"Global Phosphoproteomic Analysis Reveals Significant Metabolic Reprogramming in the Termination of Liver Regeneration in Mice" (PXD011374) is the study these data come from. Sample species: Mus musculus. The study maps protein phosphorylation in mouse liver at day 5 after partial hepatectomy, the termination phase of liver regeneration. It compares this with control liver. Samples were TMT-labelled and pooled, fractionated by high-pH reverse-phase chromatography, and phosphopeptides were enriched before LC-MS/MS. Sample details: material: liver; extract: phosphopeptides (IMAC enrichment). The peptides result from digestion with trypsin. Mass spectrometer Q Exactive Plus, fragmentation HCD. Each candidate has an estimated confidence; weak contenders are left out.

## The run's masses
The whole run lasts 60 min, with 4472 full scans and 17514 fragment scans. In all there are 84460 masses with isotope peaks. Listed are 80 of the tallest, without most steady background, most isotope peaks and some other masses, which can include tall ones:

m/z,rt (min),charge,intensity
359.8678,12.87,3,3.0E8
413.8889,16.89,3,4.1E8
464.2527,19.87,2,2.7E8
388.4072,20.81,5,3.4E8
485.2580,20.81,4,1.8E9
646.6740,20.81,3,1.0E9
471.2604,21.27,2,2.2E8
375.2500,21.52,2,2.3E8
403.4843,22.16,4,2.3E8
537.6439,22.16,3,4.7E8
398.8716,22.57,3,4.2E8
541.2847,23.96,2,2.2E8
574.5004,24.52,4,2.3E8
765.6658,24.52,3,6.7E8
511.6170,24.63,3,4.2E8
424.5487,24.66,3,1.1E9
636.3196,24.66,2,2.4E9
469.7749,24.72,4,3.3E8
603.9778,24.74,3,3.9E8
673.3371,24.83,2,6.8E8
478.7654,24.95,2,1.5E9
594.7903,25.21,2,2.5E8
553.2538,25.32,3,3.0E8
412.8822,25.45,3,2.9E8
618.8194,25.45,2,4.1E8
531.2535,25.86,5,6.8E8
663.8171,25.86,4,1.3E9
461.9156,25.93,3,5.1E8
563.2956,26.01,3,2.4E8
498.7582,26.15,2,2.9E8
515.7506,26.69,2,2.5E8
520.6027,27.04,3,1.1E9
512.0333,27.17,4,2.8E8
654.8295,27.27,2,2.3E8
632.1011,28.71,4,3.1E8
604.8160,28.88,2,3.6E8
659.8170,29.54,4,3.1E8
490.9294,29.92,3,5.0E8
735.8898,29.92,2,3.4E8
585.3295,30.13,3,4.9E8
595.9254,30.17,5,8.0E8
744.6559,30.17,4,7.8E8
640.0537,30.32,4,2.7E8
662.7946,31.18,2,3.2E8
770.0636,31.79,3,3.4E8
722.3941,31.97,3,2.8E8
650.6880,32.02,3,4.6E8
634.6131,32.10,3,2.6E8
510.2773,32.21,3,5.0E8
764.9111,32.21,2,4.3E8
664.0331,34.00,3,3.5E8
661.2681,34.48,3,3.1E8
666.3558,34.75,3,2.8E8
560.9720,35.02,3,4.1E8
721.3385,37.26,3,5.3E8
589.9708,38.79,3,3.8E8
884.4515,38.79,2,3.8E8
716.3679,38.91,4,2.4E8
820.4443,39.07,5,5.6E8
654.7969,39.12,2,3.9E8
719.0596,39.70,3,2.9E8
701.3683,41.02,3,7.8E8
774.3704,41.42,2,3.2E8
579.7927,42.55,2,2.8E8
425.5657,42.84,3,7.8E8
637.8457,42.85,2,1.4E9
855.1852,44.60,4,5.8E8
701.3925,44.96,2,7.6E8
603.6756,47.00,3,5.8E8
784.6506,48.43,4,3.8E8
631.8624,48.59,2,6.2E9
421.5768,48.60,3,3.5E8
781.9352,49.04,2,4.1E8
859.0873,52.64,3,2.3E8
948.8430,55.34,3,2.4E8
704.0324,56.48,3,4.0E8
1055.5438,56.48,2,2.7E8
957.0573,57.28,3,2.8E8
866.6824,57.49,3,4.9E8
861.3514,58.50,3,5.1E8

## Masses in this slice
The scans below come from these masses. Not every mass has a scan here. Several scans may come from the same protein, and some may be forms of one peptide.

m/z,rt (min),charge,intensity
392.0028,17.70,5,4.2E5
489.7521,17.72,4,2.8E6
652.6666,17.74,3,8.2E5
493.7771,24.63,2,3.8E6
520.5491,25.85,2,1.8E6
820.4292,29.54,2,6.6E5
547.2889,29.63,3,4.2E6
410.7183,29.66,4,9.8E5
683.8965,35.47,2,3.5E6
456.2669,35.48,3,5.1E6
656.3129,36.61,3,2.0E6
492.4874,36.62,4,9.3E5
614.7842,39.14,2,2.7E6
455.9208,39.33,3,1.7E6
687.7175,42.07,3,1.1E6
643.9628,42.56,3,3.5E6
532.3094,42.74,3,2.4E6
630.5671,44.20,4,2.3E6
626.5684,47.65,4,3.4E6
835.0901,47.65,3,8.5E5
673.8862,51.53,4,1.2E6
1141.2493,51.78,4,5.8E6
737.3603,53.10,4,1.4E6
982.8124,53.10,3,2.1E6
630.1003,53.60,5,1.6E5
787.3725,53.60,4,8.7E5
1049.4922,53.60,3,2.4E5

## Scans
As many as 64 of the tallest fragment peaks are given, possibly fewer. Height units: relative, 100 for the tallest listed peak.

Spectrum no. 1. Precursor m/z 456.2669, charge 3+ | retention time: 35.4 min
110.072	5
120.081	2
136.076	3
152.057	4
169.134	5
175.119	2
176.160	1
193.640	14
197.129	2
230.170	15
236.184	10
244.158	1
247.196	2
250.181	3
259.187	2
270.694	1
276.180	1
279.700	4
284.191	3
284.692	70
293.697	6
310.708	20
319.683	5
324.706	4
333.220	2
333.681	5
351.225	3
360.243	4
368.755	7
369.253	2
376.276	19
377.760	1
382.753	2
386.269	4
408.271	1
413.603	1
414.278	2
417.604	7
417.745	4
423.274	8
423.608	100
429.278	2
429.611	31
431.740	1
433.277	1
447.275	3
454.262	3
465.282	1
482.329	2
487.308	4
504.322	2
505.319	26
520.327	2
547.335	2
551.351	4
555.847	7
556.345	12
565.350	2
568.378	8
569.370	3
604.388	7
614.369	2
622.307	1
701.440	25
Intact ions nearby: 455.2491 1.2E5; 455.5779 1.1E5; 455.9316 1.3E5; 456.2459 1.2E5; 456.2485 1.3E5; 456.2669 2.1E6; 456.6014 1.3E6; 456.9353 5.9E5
Peptide: (+229.16)-RLS(+79.97)PVEK(+229.16) [99%]
Protein: Transcription factor ETV6 (Etv6, P97360)
Ion assignments: 376.276 [y1], 505.319 [y2], 604.388 [y3], 701.440 [y4], 351.225 [y4++], 386.269 [b1], 193.640 [b1++], 250.181 [b2++], 333.681 [b3++], 431.740 [b5++], 487.308 [y2-H2O], 244.158 [y2-H2O++], 482.329 [b2-NH3], 568.378 [b3-H3PO4], 284.692 [b3-H3PO4++], 333.220 [b4-H3PO4++], 382.753 [b5-H3PO4++], 447.275 [b6-H3PO4++], 423.608 [precursor-H3PO4+++], 169.134 [internal-PV-CO], 197.129 [internal-PV], 230.170 [tag ion]

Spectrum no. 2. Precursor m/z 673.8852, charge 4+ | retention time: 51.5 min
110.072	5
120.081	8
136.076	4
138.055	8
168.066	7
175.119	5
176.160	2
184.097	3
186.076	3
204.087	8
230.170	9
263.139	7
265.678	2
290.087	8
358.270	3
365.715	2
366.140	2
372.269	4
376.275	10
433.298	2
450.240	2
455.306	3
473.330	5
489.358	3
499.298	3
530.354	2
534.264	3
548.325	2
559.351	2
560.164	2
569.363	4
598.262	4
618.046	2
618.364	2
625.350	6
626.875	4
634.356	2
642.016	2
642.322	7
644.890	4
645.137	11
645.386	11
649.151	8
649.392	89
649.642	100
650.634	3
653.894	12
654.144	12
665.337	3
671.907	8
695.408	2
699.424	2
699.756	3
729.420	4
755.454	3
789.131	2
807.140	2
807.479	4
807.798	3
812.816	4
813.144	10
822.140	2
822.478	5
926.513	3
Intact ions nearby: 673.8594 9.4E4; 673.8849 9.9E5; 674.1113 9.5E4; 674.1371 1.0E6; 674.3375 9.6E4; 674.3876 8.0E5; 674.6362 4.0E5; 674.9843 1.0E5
Peptide: (+229.16)-RK(+229.16)PS(+79.97)LDDLK(+229.16)ELMPAVGR [90%]
Protein: Probable E3 ubiquitin-protein ligase HERC4 (Herc4, Q6PAV2)
Ion assignments: 175.119 [y1], 499.298 [y5], 671.907 [y10++], 729.420 [y11++], 372.269 [b2++], 926.513 [y15-H3PO4++], 455.306 [b4-H3PO4++], 569.363 [b6-H3PO4++], 626.875 [b7-H3PO4++], 649.392 [precursor-H3PO4++++], 230.170 [tag ion], 649.642 [precursor-H3PO4++++ 13C]

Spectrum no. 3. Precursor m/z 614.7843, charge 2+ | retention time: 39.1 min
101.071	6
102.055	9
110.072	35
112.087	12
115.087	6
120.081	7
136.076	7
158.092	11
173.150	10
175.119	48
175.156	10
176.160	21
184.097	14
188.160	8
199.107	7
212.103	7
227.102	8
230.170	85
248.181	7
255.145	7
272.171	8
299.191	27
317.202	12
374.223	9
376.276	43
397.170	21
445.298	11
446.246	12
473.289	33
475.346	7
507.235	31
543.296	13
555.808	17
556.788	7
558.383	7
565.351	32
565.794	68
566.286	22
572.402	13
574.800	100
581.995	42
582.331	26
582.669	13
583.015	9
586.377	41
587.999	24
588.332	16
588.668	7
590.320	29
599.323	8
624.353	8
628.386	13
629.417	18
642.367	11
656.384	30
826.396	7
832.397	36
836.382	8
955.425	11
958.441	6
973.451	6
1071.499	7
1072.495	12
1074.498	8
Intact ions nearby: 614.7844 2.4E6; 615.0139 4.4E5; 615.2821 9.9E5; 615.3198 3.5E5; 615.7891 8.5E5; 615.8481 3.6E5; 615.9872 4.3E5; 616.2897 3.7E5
Peptide: (+229.16)-S(+79.97)PLDNMSR [99%]
Protein: Transcription factor ETV6 (Etv6, P97360)
Ion assignments: 175.119 [y1], 507.235 [y4], 832.397 [y7], 397.170 [b1], 836.382 [b5], 158.092 [y1-NH3], 624.353 [b4-H3PO4], 565.794 [precursor-H3PO4++], 112.087 [immonium R-NH3], 230.170 [tag ion]
Probably co-isolated: (+229.16)-SEPIPESNEGPVK(+229.16)/3 at m/z 614.34, with 376.276 [y1], 446.246 [b2], 475.346 [y2], 543.296 [b3], 572.402 [y3], 629.417 [y4], 656.384 [b4]

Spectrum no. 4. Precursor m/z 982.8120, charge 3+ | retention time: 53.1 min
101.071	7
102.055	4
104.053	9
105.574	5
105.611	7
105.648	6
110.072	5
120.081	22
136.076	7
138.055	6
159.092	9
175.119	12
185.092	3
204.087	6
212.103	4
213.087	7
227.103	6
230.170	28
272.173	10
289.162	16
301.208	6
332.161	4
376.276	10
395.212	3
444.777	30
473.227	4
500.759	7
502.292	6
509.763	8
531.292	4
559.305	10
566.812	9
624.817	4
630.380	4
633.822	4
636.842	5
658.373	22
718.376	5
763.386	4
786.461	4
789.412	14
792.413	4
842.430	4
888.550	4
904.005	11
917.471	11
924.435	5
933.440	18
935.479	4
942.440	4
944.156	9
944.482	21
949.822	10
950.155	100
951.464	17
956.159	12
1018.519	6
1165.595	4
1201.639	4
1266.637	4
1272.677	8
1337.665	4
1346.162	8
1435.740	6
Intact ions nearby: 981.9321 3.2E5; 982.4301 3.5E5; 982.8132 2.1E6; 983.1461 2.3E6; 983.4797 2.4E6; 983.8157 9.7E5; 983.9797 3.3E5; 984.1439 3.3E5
Peptide: (+229.16)-AGSNVMQTFTFYAS(+79.97)EDK(+229.16)LENR [99%]
Protein: Betaine--homocysteine S-methyltransferase 1 (Bhmt, O35490)
Ion assignments: 175.119 [y1], 289.162 [y2], 531.292 [y4], 888.550 [y5], 444.777 [y5++], 502.292 [y6++], 566.812 [y7++], 301.208 [b1], 559.305 [b4], 658.373 [b5], 789.412 [b6], 917.471 [b7], 1018.519 [b8], 1165.595 [b9], 1266.637 [b10], 1201.639 [y8-H3PO4], 1272.677 [y9-H3PO4], 636.842 [y9-H3PO4++], 1435.740 [y10-H3PO4], 718.376 [y10-H3PO4++], 842.430 [y12-H3PO4++], 1337.665 [b20-H3PO4++], 630.380 [a5], 950.155 [precursor-H3PO4+++], 101.071 [immonium Q], 102.055 [immonium E], 104.053 [immonium M], 120.081 [immonium F], 136.076 [immonium Y], 230.170 [tag ion]

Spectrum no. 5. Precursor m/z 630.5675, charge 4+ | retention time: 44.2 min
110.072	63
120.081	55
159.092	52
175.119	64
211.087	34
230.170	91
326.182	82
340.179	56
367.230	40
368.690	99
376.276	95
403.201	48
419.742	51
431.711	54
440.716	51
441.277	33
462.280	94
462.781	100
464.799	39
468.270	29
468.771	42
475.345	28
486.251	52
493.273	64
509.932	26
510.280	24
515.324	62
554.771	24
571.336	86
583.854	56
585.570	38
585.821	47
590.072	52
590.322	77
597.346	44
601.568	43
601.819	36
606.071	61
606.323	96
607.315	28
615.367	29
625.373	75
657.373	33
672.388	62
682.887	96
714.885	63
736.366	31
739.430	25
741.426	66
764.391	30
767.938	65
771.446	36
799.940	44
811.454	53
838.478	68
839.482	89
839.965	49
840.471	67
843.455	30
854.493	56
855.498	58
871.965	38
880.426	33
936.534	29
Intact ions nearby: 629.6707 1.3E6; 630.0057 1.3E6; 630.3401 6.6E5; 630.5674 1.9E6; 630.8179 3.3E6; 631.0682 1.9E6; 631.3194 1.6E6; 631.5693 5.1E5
Peptide: (+229.16)-HGS(+79.97)WGSGLDM(+15.99)HTK(+229.16)PWIR [98%]
Protein: Betaine--homocysteine S-methyltransferase 1 (Bhmt, O35490)
Ion assignments: 175.119 [y1], 571.336 [y4], 464.799 [y5++], 515.324 [y6++], 583.854 [y7++], 657.373 [y8++], 714.885 [y9++], 799.940 [y11++], 843.455 [y12++], 871.965 [y13++], 367.230 [b1], 625.373 [y8-CH4SO++], 682.887 [y9-CH4SO++], 767.938 [y11-CH4SO++], 811.454 [y12-CH4SO++], 839.965 [y13-CH4SO++], 493.273 [b3-H3PO4], 340.179 [b4-H3PO4++], 368.690 [b5-H3PO4++], 880.426 [b7-H3PO4], 440.716 [b7-H3PO4++], 554.771 [b9-H3PO4++], 606.071 [precursor-H3PO4++++], 110.072 [immonium H], 159.092 [immonium W], 230.170 [tag ion], 606.323 [precursor-H3PO4++++ 13C], 840.471 [y13-CH4SO++ 13C]

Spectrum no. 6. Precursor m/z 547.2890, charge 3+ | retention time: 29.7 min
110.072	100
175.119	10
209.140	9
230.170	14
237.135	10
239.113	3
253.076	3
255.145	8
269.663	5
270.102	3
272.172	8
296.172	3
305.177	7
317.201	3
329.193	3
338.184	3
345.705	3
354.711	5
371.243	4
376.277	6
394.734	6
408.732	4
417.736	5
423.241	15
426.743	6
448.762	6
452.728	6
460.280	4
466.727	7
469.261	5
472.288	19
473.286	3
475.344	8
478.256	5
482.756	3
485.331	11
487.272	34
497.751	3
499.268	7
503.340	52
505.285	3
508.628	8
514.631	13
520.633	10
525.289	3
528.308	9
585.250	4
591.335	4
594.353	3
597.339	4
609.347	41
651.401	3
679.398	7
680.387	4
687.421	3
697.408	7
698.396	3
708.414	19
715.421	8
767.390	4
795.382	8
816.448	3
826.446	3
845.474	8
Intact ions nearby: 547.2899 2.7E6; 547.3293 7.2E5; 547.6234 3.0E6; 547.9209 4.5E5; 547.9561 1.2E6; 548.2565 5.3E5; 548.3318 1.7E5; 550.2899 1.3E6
Peptide: (+229.16)-SST(+79.97)PLHVHTVPR [55%] / (+229.16)-SS(+79.97)TPLHVHTVPR [40%]
Protein: Transcription factor ETV6 (Etv6, P97360)
Ion assignments for the leading candidate: 175.119 [y1], 272.172 [y2], 371.243 [y3], 472.288 [y4], 609.347 [y5], 305.177 [y5++], 708.414 [y6], 354.711 [y6++], 845.474 [y7], 423.241 [y7++], 528.308 [y9++], 317.201 [b1], 585.250 [b3], 795.382 [b5], 466.727 [b6++], 255.145 [y2-NH3], 591.335 [y5-H2O], 296.172 [y5-H2O++], 345.705 [y6-H2O++], 487.272 [b3-H3PO4], 697.408 [b5-H3PO4], 417.736 [b6-H3PO4++], 767.390 [a5], 514.631 [precursor-H3PO4+++], 209.140 [internal-HV-CO], 237.135 [internal-HV], 239.113 [internal-HT], 338.184 [internal-VHT], 110.072 [immonium H], 230.170 [tag ion]

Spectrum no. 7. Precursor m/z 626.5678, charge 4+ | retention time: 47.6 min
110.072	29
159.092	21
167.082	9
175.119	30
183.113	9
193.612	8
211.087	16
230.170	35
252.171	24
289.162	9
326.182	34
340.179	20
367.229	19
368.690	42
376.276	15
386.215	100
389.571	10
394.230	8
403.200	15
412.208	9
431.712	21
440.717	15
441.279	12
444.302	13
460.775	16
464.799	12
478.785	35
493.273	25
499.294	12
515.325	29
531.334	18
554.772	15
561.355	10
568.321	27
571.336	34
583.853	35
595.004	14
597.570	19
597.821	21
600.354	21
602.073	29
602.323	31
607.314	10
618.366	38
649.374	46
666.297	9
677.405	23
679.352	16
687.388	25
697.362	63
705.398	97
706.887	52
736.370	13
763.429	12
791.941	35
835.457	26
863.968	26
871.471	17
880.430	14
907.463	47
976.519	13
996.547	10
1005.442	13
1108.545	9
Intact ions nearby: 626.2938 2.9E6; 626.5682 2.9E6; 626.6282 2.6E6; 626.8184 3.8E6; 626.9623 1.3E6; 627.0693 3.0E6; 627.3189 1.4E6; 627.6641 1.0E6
Against scan 5, this peptide measures about 16.00 Da lighter. The peaks in common include that scan's b1, y1, y4, y5++, y6++ and y7++. Shifted by that mass, divided by the ion's charge: that scan's y8++ to 649.374, y9++ to 706.887, y11++ to 791.941, y12++ to 835.457, y13++ to 863.968.
Peptide: (+229.16)-HGS(+79.97)WGSGLDMHTK(+229.16)PWIR [95%]
Protein: Betaine--homocysteine S-methyltransferase 1 (Bhmt, O35490)
Ion assignments: 175.119 [y1], 571.336 [y4], 464.799 [y5++], 515.325 [y6++], 583.853 [y7++], 389.571 [y7+++], 649.374 [y8++], 706.887 [y9++], 763.429 [y10++], 791.941 [y11++], 835.457 [y12++], 863.968 [y13++], 367.229 [b1], 493.273 [b3-H3PO4], 679.352 [b4-H3PO4], 340.179 [b4-H3PO4++], 736.370 [b5-H3PO4], 368.690 [b5-H3PO4++], 412.208 [b6-H3PO4++], 880.430 [b7-H3PO4], 440.717 [b7-H3PO4++], 554.772 [b9-H3PO4++], 602.073 [precursor-H3PO4++++], 110.072 [immonium H], 159.092 [immonium W], 230.170 [tag ion], 602.323 [precursor-H3PO4++++ 13C]

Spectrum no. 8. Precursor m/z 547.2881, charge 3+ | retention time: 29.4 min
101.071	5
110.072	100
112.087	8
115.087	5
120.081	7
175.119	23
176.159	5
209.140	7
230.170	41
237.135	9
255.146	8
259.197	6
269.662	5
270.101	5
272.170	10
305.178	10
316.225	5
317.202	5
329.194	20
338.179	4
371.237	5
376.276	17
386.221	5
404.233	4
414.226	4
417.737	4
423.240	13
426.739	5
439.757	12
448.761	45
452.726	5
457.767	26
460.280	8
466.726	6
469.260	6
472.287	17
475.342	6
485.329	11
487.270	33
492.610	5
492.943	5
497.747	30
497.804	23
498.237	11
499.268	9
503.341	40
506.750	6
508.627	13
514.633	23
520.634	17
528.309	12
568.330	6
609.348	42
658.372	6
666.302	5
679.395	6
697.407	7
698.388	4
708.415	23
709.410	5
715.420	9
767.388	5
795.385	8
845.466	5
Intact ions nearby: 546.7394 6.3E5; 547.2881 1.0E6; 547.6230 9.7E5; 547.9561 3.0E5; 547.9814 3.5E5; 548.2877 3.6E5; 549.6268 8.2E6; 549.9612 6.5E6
Peptide: (+229.16)-SST(+79.97)PLHVHTVPR [90%] / (+229.16)-SS(+79.97)TPLHVHTVPR [5%]
Protein: Transcription factor ETV6 (Etv6, P97360)
Ion assignments for the leading candidate: 175.119 [y1], 272.170 [y2], 371.237 [y3], 472.287 [y4], 609.348 [y5], 305.178 [y5++], 708.415 [y6], 845.466 [y7], 423.240 [y7++], 528.309 [y9++], 317.202 [b1], 404.233 [b2], 795.385 [b5], 466.726 [b6++], 255.146 [y2-NH3], 386.221 [b2-H2O], 487.270 [b3-H3PO4], 697.407 [b5-H3PO4], 417.737 [b6-H3PO4++], 767.388 [a5], 514.633 [precursor-H3PO4+++], 209.140 [internal-HV-CO], 237.135 [internal-HV], 338.179 [internal-VHT], 110.072 [immonium H], 112.087 [immonium R-NH3], 230.170 [tag ion]

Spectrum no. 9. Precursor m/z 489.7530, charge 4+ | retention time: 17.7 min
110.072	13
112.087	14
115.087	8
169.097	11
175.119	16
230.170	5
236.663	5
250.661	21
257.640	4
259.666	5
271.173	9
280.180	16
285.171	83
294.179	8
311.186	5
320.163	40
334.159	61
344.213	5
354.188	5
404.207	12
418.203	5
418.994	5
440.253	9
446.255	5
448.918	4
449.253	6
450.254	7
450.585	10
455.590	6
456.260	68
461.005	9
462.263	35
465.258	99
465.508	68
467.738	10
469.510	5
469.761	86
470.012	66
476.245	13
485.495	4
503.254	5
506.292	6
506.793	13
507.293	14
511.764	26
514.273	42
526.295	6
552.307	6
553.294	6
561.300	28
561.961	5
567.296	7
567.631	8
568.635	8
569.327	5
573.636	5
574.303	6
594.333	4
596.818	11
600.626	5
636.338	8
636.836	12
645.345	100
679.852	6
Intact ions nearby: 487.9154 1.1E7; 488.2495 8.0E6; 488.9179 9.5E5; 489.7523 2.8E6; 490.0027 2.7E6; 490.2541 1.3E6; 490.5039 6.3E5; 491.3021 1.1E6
Peptide: (+229.16)-GGRS(+79.97)PAVASGHRPGAGGR [99%]
Protein: Intracellular hyaluronan-binding protein 4 (Habp4, Q9JKS5)
Ion assignments: 175.119 [y1], 514.273 [y6], 257.640 [y6++], 476.245 [y10++], 511.764 [y11++], 561.300 [y12++], 596.818 [y13++], 645.345 [y14++], 344.213 [b2], 250.661 [b3++], 334.159 [b4++], 418.203 [b6++], 467.738 [b7++], 503.254 [b8++], 636.338 [y14-H2O++], 636.836 [y14-NH3++], 679.852 [y15-H3PO4++], 285.171 [b4-H3PO4++], 526.295 [b10-H3PO4++], 465.258 [precursor-H3PO4++++], 485.495 [precursor-NH3++++], 169.097 [internal-PA], 110.072 [immonium H], 112.087 [immonium R-NH3], 230.170 [tag ion], 465.508 [precursor-H3PO4++++ 13C]

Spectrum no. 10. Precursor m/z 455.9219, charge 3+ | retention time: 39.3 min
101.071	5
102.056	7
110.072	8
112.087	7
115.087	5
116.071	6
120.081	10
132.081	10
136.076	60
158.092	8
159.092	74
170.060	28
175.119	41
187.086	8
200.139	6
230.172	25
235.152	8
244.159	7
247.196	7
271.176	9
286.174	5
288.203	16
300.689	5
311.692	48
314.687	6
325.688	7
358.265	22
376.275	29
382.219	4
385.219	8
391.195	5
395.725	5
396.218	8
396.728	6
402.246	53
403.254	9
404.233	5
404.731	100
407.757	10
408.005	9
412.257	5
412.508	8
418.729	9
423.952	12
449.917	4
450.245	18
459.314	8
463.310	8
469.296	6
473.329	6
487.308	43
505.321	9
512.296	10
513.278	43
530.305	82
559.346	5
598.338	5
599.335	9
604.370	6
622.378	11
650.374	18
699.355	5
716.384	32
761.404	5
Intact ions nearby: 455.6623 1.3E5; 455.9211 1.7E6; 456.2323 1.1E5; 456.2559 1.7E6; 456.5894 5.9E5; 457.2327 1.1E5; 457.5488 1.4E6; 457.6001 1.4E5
Peptide: (+229.16)-KEYWQNLR [65%] / K(+229.16)EYWQNLR [30%]
Protein: Betaine--homocysteine S-methyltransferase 1 (Bhmt, O35490)
Ion assignments for the leading candidate: 175.119 [y1], 288.203 [y2], 402.246 [y3], 530.305 [y4], 716.384 [y5], 358.265 [b1], 487.308 [b2], 244.159 [b2++], 650.374 [b3], 325.688 [b3++], 418.729 [b4++], 158.092 [y1-NH3], 271.176 [y2-NH3], 385.219 [y3-NH3], 512.296 [y4-H2O], 513.278 [y4-NH3], 699.355 [y5-NH3], 469.296 [b2-H2O], 235.152 [b2-H2O++], 459.314 [a2], 622.378 [a3], 449.917 [precursor-H2O+++], 450.245 [precursor-NH3+++], 101.071 [immonium Q], 102.056 [immonium E], 112.087 [immonium R-NH3], 136.076 [immonium Y], 159.092 [immonium W], 230.172 [tag ion]

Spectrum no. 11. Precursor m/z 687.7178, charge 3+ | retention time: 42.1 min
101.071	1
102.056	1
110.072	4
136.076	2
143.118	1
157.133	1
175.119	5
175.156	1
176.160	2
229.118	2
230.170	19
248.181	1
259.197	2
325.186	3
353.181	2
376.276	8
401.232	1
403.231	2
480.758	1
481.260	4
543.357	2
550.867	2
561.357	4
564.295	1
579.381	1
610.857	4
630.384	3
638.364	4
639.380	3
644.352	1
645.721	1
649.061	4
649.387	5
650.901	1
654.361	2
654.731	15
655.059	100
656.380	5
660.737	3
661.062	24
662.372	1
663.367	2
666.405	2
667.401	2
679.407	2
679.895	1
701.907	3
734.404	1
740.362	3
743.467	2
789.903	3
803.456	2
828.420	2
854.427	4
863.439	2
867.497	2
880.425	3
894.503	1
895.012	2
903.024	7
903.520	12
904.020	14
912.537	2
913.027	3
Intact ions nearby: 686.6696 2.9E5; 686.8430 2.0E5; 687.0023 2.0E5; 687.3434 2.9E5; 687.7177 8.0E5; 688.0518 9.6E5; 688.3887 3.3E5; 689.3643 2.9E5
Peptide: (+229.16)-GNYVAEK(+229.16)IS(+79.97)GQK(+229.16) [99%]
Protein: Betaine--homocysteine S-methyltransferase 1 (Bhmt, O35490)
Ion assignments: 376.276 [y1], 561.357 [y3], 401.232 [b2], 564.295 [b3], 663.367 [b4], 734.404 [b5], 863.439 [b6], 610.857 [b7++], 667.401 [b8++], 630.384 [y4-H3PO4], 743.467 [y5-H3PO4], 550.867 [y6-H3PO4++], 650.901 [y8-H3PO4++], 701.907 [b9-H3PO4++], 259.197 [a1], 655.059 [precursor-H3PO4+++], 101.071 [immonium Q], 102.056 [immonium E], 136.076 [immonium Y], 230.170 [tag ion]

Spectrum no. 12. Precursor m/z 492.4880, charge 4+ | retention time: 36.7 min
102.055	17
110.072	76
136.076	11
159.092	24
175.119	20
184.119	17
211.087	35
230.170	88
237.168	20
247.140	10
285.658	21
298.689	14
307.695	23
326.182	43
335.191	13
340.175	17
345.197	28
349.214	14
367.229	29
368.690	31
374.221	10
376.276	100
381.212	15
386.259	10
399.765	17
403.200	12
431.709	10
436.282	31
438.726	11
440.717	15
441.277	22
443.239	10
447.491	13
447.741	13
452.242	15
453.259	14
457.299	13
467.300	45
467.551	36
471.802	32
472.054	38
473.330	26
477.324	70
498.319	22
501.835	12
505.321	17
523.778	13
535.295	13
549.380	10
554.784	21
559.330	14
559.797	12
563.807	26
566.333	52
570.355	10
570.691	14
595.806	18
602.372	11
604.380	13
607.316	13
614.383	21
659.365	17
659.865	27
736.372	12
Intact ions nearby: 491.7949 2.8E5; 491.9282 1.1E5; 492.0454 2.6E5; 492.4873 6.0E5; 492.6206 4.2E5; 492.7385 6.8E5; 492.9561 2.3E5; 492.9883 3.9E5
Compared with scan 5, the neutral mass is about 552.32 Da lighter. Recurring here: that scan's b1. Shifted by that mass, divided by the ion's charge: scan 5's y7++ to 307.695 (y3++ here), y8++ to 381.212 (y4++ here), y9++ to 438.726 (y5++ here), y11++ to 523.778 (y7++ here), y13++ to 595.806 (y9++ here).
Peptide: (+229.16)-HGS(+79.97)WGSGLDM(+15.99)HTK(+229.16) [99%]
Protein: Betaine--homocysteine S-methyltransferase 1 (Bhmt, O35490)
Ion assignments: 376.276 [y1], 477.324 [y2], 614.383 [y3], 307.695 [y3++], 381.212 [y4++], 438.726 [y5++], 523.778 [y7++], 595.806 [y9++], 367.229 [b1], 184.119 [b1++], 298.689 [y3-H2O++], 349.214 [y4-CH4SO++], 563.807 [y9-CH4SO++], 247.140 [b3-H3PO4++], 736.372 [b5-H3PO4], 368.690 [b5-H3PO4++], 440.717 [b7-H3PO4++], 110.072 [immonium H], 159.092 [immonium W], 230.170 [tag ion]

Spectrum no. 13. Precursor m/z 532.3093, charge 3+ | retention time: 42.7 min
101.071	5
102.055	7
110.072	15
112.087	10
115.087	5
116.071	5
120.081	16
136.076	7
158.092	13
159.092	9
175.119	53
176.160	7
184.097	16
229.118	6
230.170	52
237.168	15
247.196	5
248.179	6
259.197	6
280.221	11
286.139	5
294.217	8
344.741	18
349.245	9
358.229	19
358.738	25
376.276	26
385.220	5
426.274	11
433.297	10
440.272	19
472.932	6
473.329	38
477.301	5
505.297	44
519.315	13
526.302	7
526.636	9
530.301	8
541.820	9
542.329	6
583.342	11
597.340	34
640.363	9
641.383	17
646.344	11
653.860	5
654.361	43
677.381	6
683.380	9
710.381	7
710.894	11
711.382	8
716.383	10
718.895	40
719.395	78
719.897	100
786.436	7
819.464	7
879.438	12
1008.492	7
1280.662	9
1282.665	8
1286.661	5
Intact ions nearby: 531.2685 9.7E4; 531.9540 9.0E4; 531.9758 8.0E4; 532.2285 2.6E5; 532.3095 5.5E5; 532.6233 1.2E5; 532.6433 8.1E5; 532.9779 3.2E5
Peptide: (+229.16)-K(+229.16)EYWQNLR [99%]
Protein: Betaine--homocysteine S-methyltransferase 1 (Bhmt, O35490)
Ion assignments: 175.119 [y1], 530.301 [y4], 716.383 [y5], 879.438 [y6], 1008.492 [y7], 294.217 [b1++], 358.738 [b2++], 440.272 [b3++], 597.340 [b5++], 654.361 [b6++], 710.894 [b7++], 158.092 [y1-NH3], 385.220 [y3-NH3], 526.302 [precursor-H2O+++], 526.636 [precursor-NH3+++], 101.071 [immonium Q], 102.055 [immonium E], 112.087 [immonium R-NH3], 136.076 [immonium Y], 159.092 [immonium W], 230.170 [tag ion]

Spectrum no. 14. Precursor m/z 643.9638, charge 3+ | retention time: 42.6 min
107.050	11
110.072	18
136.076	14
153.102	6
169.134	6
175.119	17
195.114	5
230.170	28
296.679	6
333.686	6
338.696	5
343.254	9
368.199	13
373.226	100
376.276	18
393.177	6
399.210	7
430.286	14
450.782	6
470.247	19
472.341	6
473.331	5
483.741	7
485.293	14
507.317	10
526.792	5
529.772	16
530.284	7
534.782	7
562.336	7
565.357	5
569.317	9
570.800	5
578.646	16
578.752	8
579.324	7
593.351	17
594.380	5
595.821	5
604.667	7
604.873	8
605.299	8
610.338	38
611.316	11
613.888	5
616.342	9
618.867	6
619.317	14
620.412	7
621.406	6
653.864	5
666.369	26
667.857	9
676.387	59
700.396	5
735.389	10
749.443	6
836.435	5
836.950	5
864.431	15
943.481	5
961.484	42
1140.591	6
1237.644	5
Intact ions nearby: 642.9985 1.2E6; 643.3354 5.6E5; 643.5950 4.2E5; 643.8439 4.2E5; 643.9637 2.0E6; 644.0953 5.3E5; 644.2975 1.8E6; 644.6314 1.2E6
Peptide: (+229.16)-ISYT(+79.97)PPES(+79.97)PVASHR [99%]
Protein: Transcription factor ETV6 (Etv6, P97360)
Ion assignments: 175.119 [y1], 399.210 [y3], 470.247 [y4], 569.317 [y5], 666.369 [y6], 333.686 [y6++], 343.254 [b1], 430.286 [b2], 593.351 [b3], 735.389 [y7-H3PO4], 368.199 [y7-H3PO4++], 864.431 [y8-H3PO4], 961.484 [y9-H3PO4], 529.772 [y10-H3PO4++], 676.387 [b4-H3PO4], 565.357 [a3], 195.114 [internal-PP], 110.072 [immonium H], 136.076 [immonium Y], 230.170 [tag ion]

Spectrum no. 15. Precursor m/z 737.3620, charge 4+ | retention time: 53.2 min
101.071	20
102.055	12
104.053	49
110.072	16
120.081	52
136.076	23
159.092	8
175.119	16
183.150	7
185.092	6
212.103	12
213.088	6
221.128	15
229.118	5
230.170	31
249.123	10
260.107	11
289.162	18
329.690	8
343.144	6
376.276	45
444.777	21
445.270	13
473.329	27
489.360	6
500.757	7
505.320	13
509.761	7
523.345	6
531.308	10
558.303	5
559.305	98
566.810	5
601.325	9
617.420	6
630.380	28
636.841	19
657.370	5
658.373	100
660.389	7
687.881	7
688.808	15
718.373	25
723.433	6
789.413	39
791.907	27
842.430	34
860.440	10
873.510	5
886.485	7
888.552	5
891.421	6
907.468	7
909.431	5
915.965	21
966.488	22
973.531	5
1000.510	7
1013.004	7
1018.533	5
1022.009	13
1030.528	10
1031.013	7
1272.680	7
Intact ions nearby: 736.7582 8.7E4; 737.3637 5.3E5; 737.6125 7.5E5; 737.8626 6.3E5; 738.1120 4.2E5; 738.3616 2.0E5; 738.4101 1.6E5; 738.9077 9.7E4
The same neutral mass as scan 4, at another charge and at about the same time. Shared peaks include scan 4's b4, b5, b6, y1, y2, y5, y5++ and y7++.
Peptide: (+229.16)-AGSNVMQTFTFYAS(+79.97)EDK(+229.16)LENR [99%]
Protein: Betaine--homocysteine S-methyltransferase 1 (Bhmt, O35490)
Ion assignments: 175.119 [y1], 289.162 [y2], 888.552 [y5], 444.777 [y5++], 566.810 [y7++], 891.421 [y12++], 559.305 [b4], 658.373 [b5], 789.413 [b6], 558.303 [y7-NH3++], 601.325 [y8-H3PO4++], 1272.680 [y9-H3PO4], 636.841 [y9-H3PO4++], 718.373 [y10-H3PO4++], 791.907 [y11-H3PO4++], 842.430 [y12-H3PO4++], 915.965 [y13-H3PO4++], 966.488 [y14-H3PO4++], 1030.528 [y15-H3PO4++], 1000.510 [b8-H2O], 531.308 [a4], 630.380 [a5], 221.128 [internal-TF-CO], 249.123 [internal-TF], 260.107 [internal-MQ], 101.071 [immonium Q], 102.055 [immonium E], 104.053 [immonium M], 120.081 [immonium F], 136.076 [immonium Y], 230.170 [tag ion]

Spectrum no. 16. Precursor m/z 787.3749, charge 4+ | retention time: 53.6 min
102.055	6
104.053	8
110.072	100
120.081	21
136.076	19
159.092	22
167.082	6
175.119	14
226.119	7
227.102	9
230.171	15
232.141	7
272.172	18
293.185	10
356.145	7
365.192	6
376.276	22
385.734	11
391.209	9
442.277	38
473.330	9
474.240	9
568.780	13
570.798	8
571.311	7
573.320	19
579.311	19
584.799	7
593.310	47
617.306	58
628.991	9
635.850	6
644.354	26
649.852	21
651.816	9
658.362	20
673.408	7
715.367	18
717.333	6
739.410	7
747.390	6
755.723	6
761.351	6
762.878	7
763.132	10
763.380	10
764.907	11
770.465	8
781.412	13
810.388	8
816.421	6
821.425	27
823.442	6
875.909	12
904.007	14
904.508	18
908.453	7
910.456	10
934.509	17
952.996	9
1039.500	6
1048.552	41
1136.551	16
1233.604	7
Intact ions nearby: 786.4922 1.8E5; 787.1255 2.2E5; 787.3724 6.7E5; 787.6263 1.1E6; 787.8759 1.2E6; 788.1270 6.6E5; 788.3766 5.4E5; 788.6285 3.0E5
Peptide: (+229.16)-EDLAYLNHIMVSMS(+79.97)PPEEHAMPIGR [98%]
Protein: Transcription factor ETV6 (Etv6, P97360)
Ion assignments: 175.119 [y1], 232.141 [y2], 442.277 [y4], 573.320 [y5], 644.354 [y6], 781.412 [y7], 391.209 [y7++], 910.456 [y8], 1039.500 [y9], 1136.551 [y10], 568.780 [y10++], 1233.604 [y11], 617.306 [y11++], 474.240 [b2], 658.362 [b4], 821.425 [b5], 934.509 [b6], 1048.552 [b7], 593.310 [b8++], 649.852 [b9++], 715.367 [b10++], 764.907 [b11++], 651.816 [y12-H3PO4++], 717.333 [y13-H3PO4++], 810.388 [y15-H3PO4++], 875.909 [y16-H3PO4++], 584.799 [b8-NH3++], 908.453 [b14-H3PO4++], 762.878 [precursor-H3PO4++++], 227.102 [internal-PE], 356.145 [internal-PEE], 365.192 [internal-LNH], 102.055 [immonium E], 104.053 [immonium M], 110.072 [immonium H], 136.076 [immonium Y], 230.171 [tag ion], 763.132 [precursor-H3PO4++++ 13C], 763.380 [precursor-H3PO4++++ 13C2]

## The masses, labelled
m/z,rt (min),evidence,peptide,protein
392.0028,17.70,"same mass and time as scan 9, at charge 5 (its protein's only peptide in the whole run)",(+229.16)-GGRS(+79.97)PAVASGHRPGAGGR,Habp4 (rests on one peptide)
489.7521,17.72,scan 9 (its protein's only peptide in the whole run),(+229.16)-GGRS(+79.97)PAVASGHRPGAGGR,Habp4 (rests on one peptide)
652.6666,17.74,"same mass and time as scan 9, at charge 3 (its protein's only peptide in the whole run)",(+229.16)-GGRS(+79.97)PAVASGHRPGAGGR,Habp4 (rests on one peptide)
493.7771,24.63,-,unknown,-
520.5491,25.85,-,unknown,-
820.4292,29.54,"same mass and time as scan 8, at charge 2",(+229.16)-SST(+79.97)PLHVHTVPR (site uncertain),Etv6
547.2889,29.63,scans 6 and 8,(+229.16)-SST(+79.97)PLHVHTVPR (site uncertain),Etv6
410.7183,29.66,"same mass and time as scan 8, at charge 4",(+229.16)-SST(+79.97)PLHVHTVPR (site uncertain),Etv6
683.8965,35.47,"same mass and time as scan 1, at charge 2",(+229.16)-RLS(+79.97)PVEK(+229.16),Etv6
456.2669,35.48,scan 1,(+229.16)-RLS(+79.97)PVEK(+229.16),Etv6
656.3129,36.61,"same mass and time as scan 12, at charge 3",(+229.16)-HGS(+79.97)WGSGLDM(+15.99)HTK(+229.16),Bhmt
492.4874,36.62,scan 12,(+229.16)-HGS(+79.97)WGSGLDM(+15.99)HTK(+229.16),Bhmt
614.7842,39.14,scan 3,(+229.16)-S(+79.97)PLDNMSR,Etv6
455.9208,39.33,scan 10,(+229.16)-KEYWQNLR (site uncertain),Bhmt
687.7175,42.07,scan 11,(+229.16)-GNYVAEK(+229.16)IS(+79.97)GQK(+229.16),Bhmt
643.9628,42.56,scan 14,(+229.16)-ISYT(+79.97)PPES(+79.97)PVASHR,Etv6
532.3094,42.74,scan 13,(+229.16)-K(+229.16)EYWQNLR,Bhmt
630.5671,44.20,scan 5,(+229.16)-HGS(+79.97)WGSGLDM(+15.99)HTK(+229.16)PWIR,Bhmt
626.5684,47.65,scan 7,(+229.16)-HGS(+79.97)WGSGLDMHTK(+229.16)PWIR,Bhmt
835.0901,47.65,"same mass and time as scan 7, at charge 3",(+229.16)-HGS(+79.97)WGSGLDMHTK(+229.16)PWIR,Bhmt
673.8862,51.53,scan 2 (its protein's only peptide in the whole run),(+229.16)-RK(+229.16)PS(+79.97)LDDLK(+229.16)ELMPAVGR,Herc4 (rests on one peptide)
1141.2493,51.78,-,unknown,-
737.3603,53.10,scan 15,(+229.16)-AGSNVMQTFTFYAS(+79.97)EDK(+229.16)LENR,Bhmt
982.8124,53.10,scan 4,(+229.16)-AGSNVMQTFTFYAS(+79.97)EDK(+229.16)LENR,Bhmt
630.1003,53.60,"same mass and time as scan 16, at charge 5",(+229.16)-EDLAYLNHIMVSMS(+79.97)PPEEHAMPIGR,Etv6
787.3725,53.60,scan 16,(+229.16)-EDLAYLNHIMVSMS(+79.97)PPEEHAMPIGR,Etv6
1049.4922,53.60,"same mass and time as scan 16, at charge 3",(+229.16)-EDLAYLNHIMVSMS(+79.97)PPEEHAMPIGR,Etv6

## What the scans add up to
- Scans 1, 3, 6, 8, 14 and 16: 5 peptides of Transcription factor ETV6 (Etv6, P97360). These scans cover residues 15-40, 205-219 and 306-330 of its 485 residues.
- Scans 4, 5, 7, 10, 11, 12, 13 and 15: 5 peptides of Betaine--homocysteine S-methyltransferase 1 (Bhmt, O35490). These scans cover residues 66-98, 328-344 and 349-356 of its 407 residues.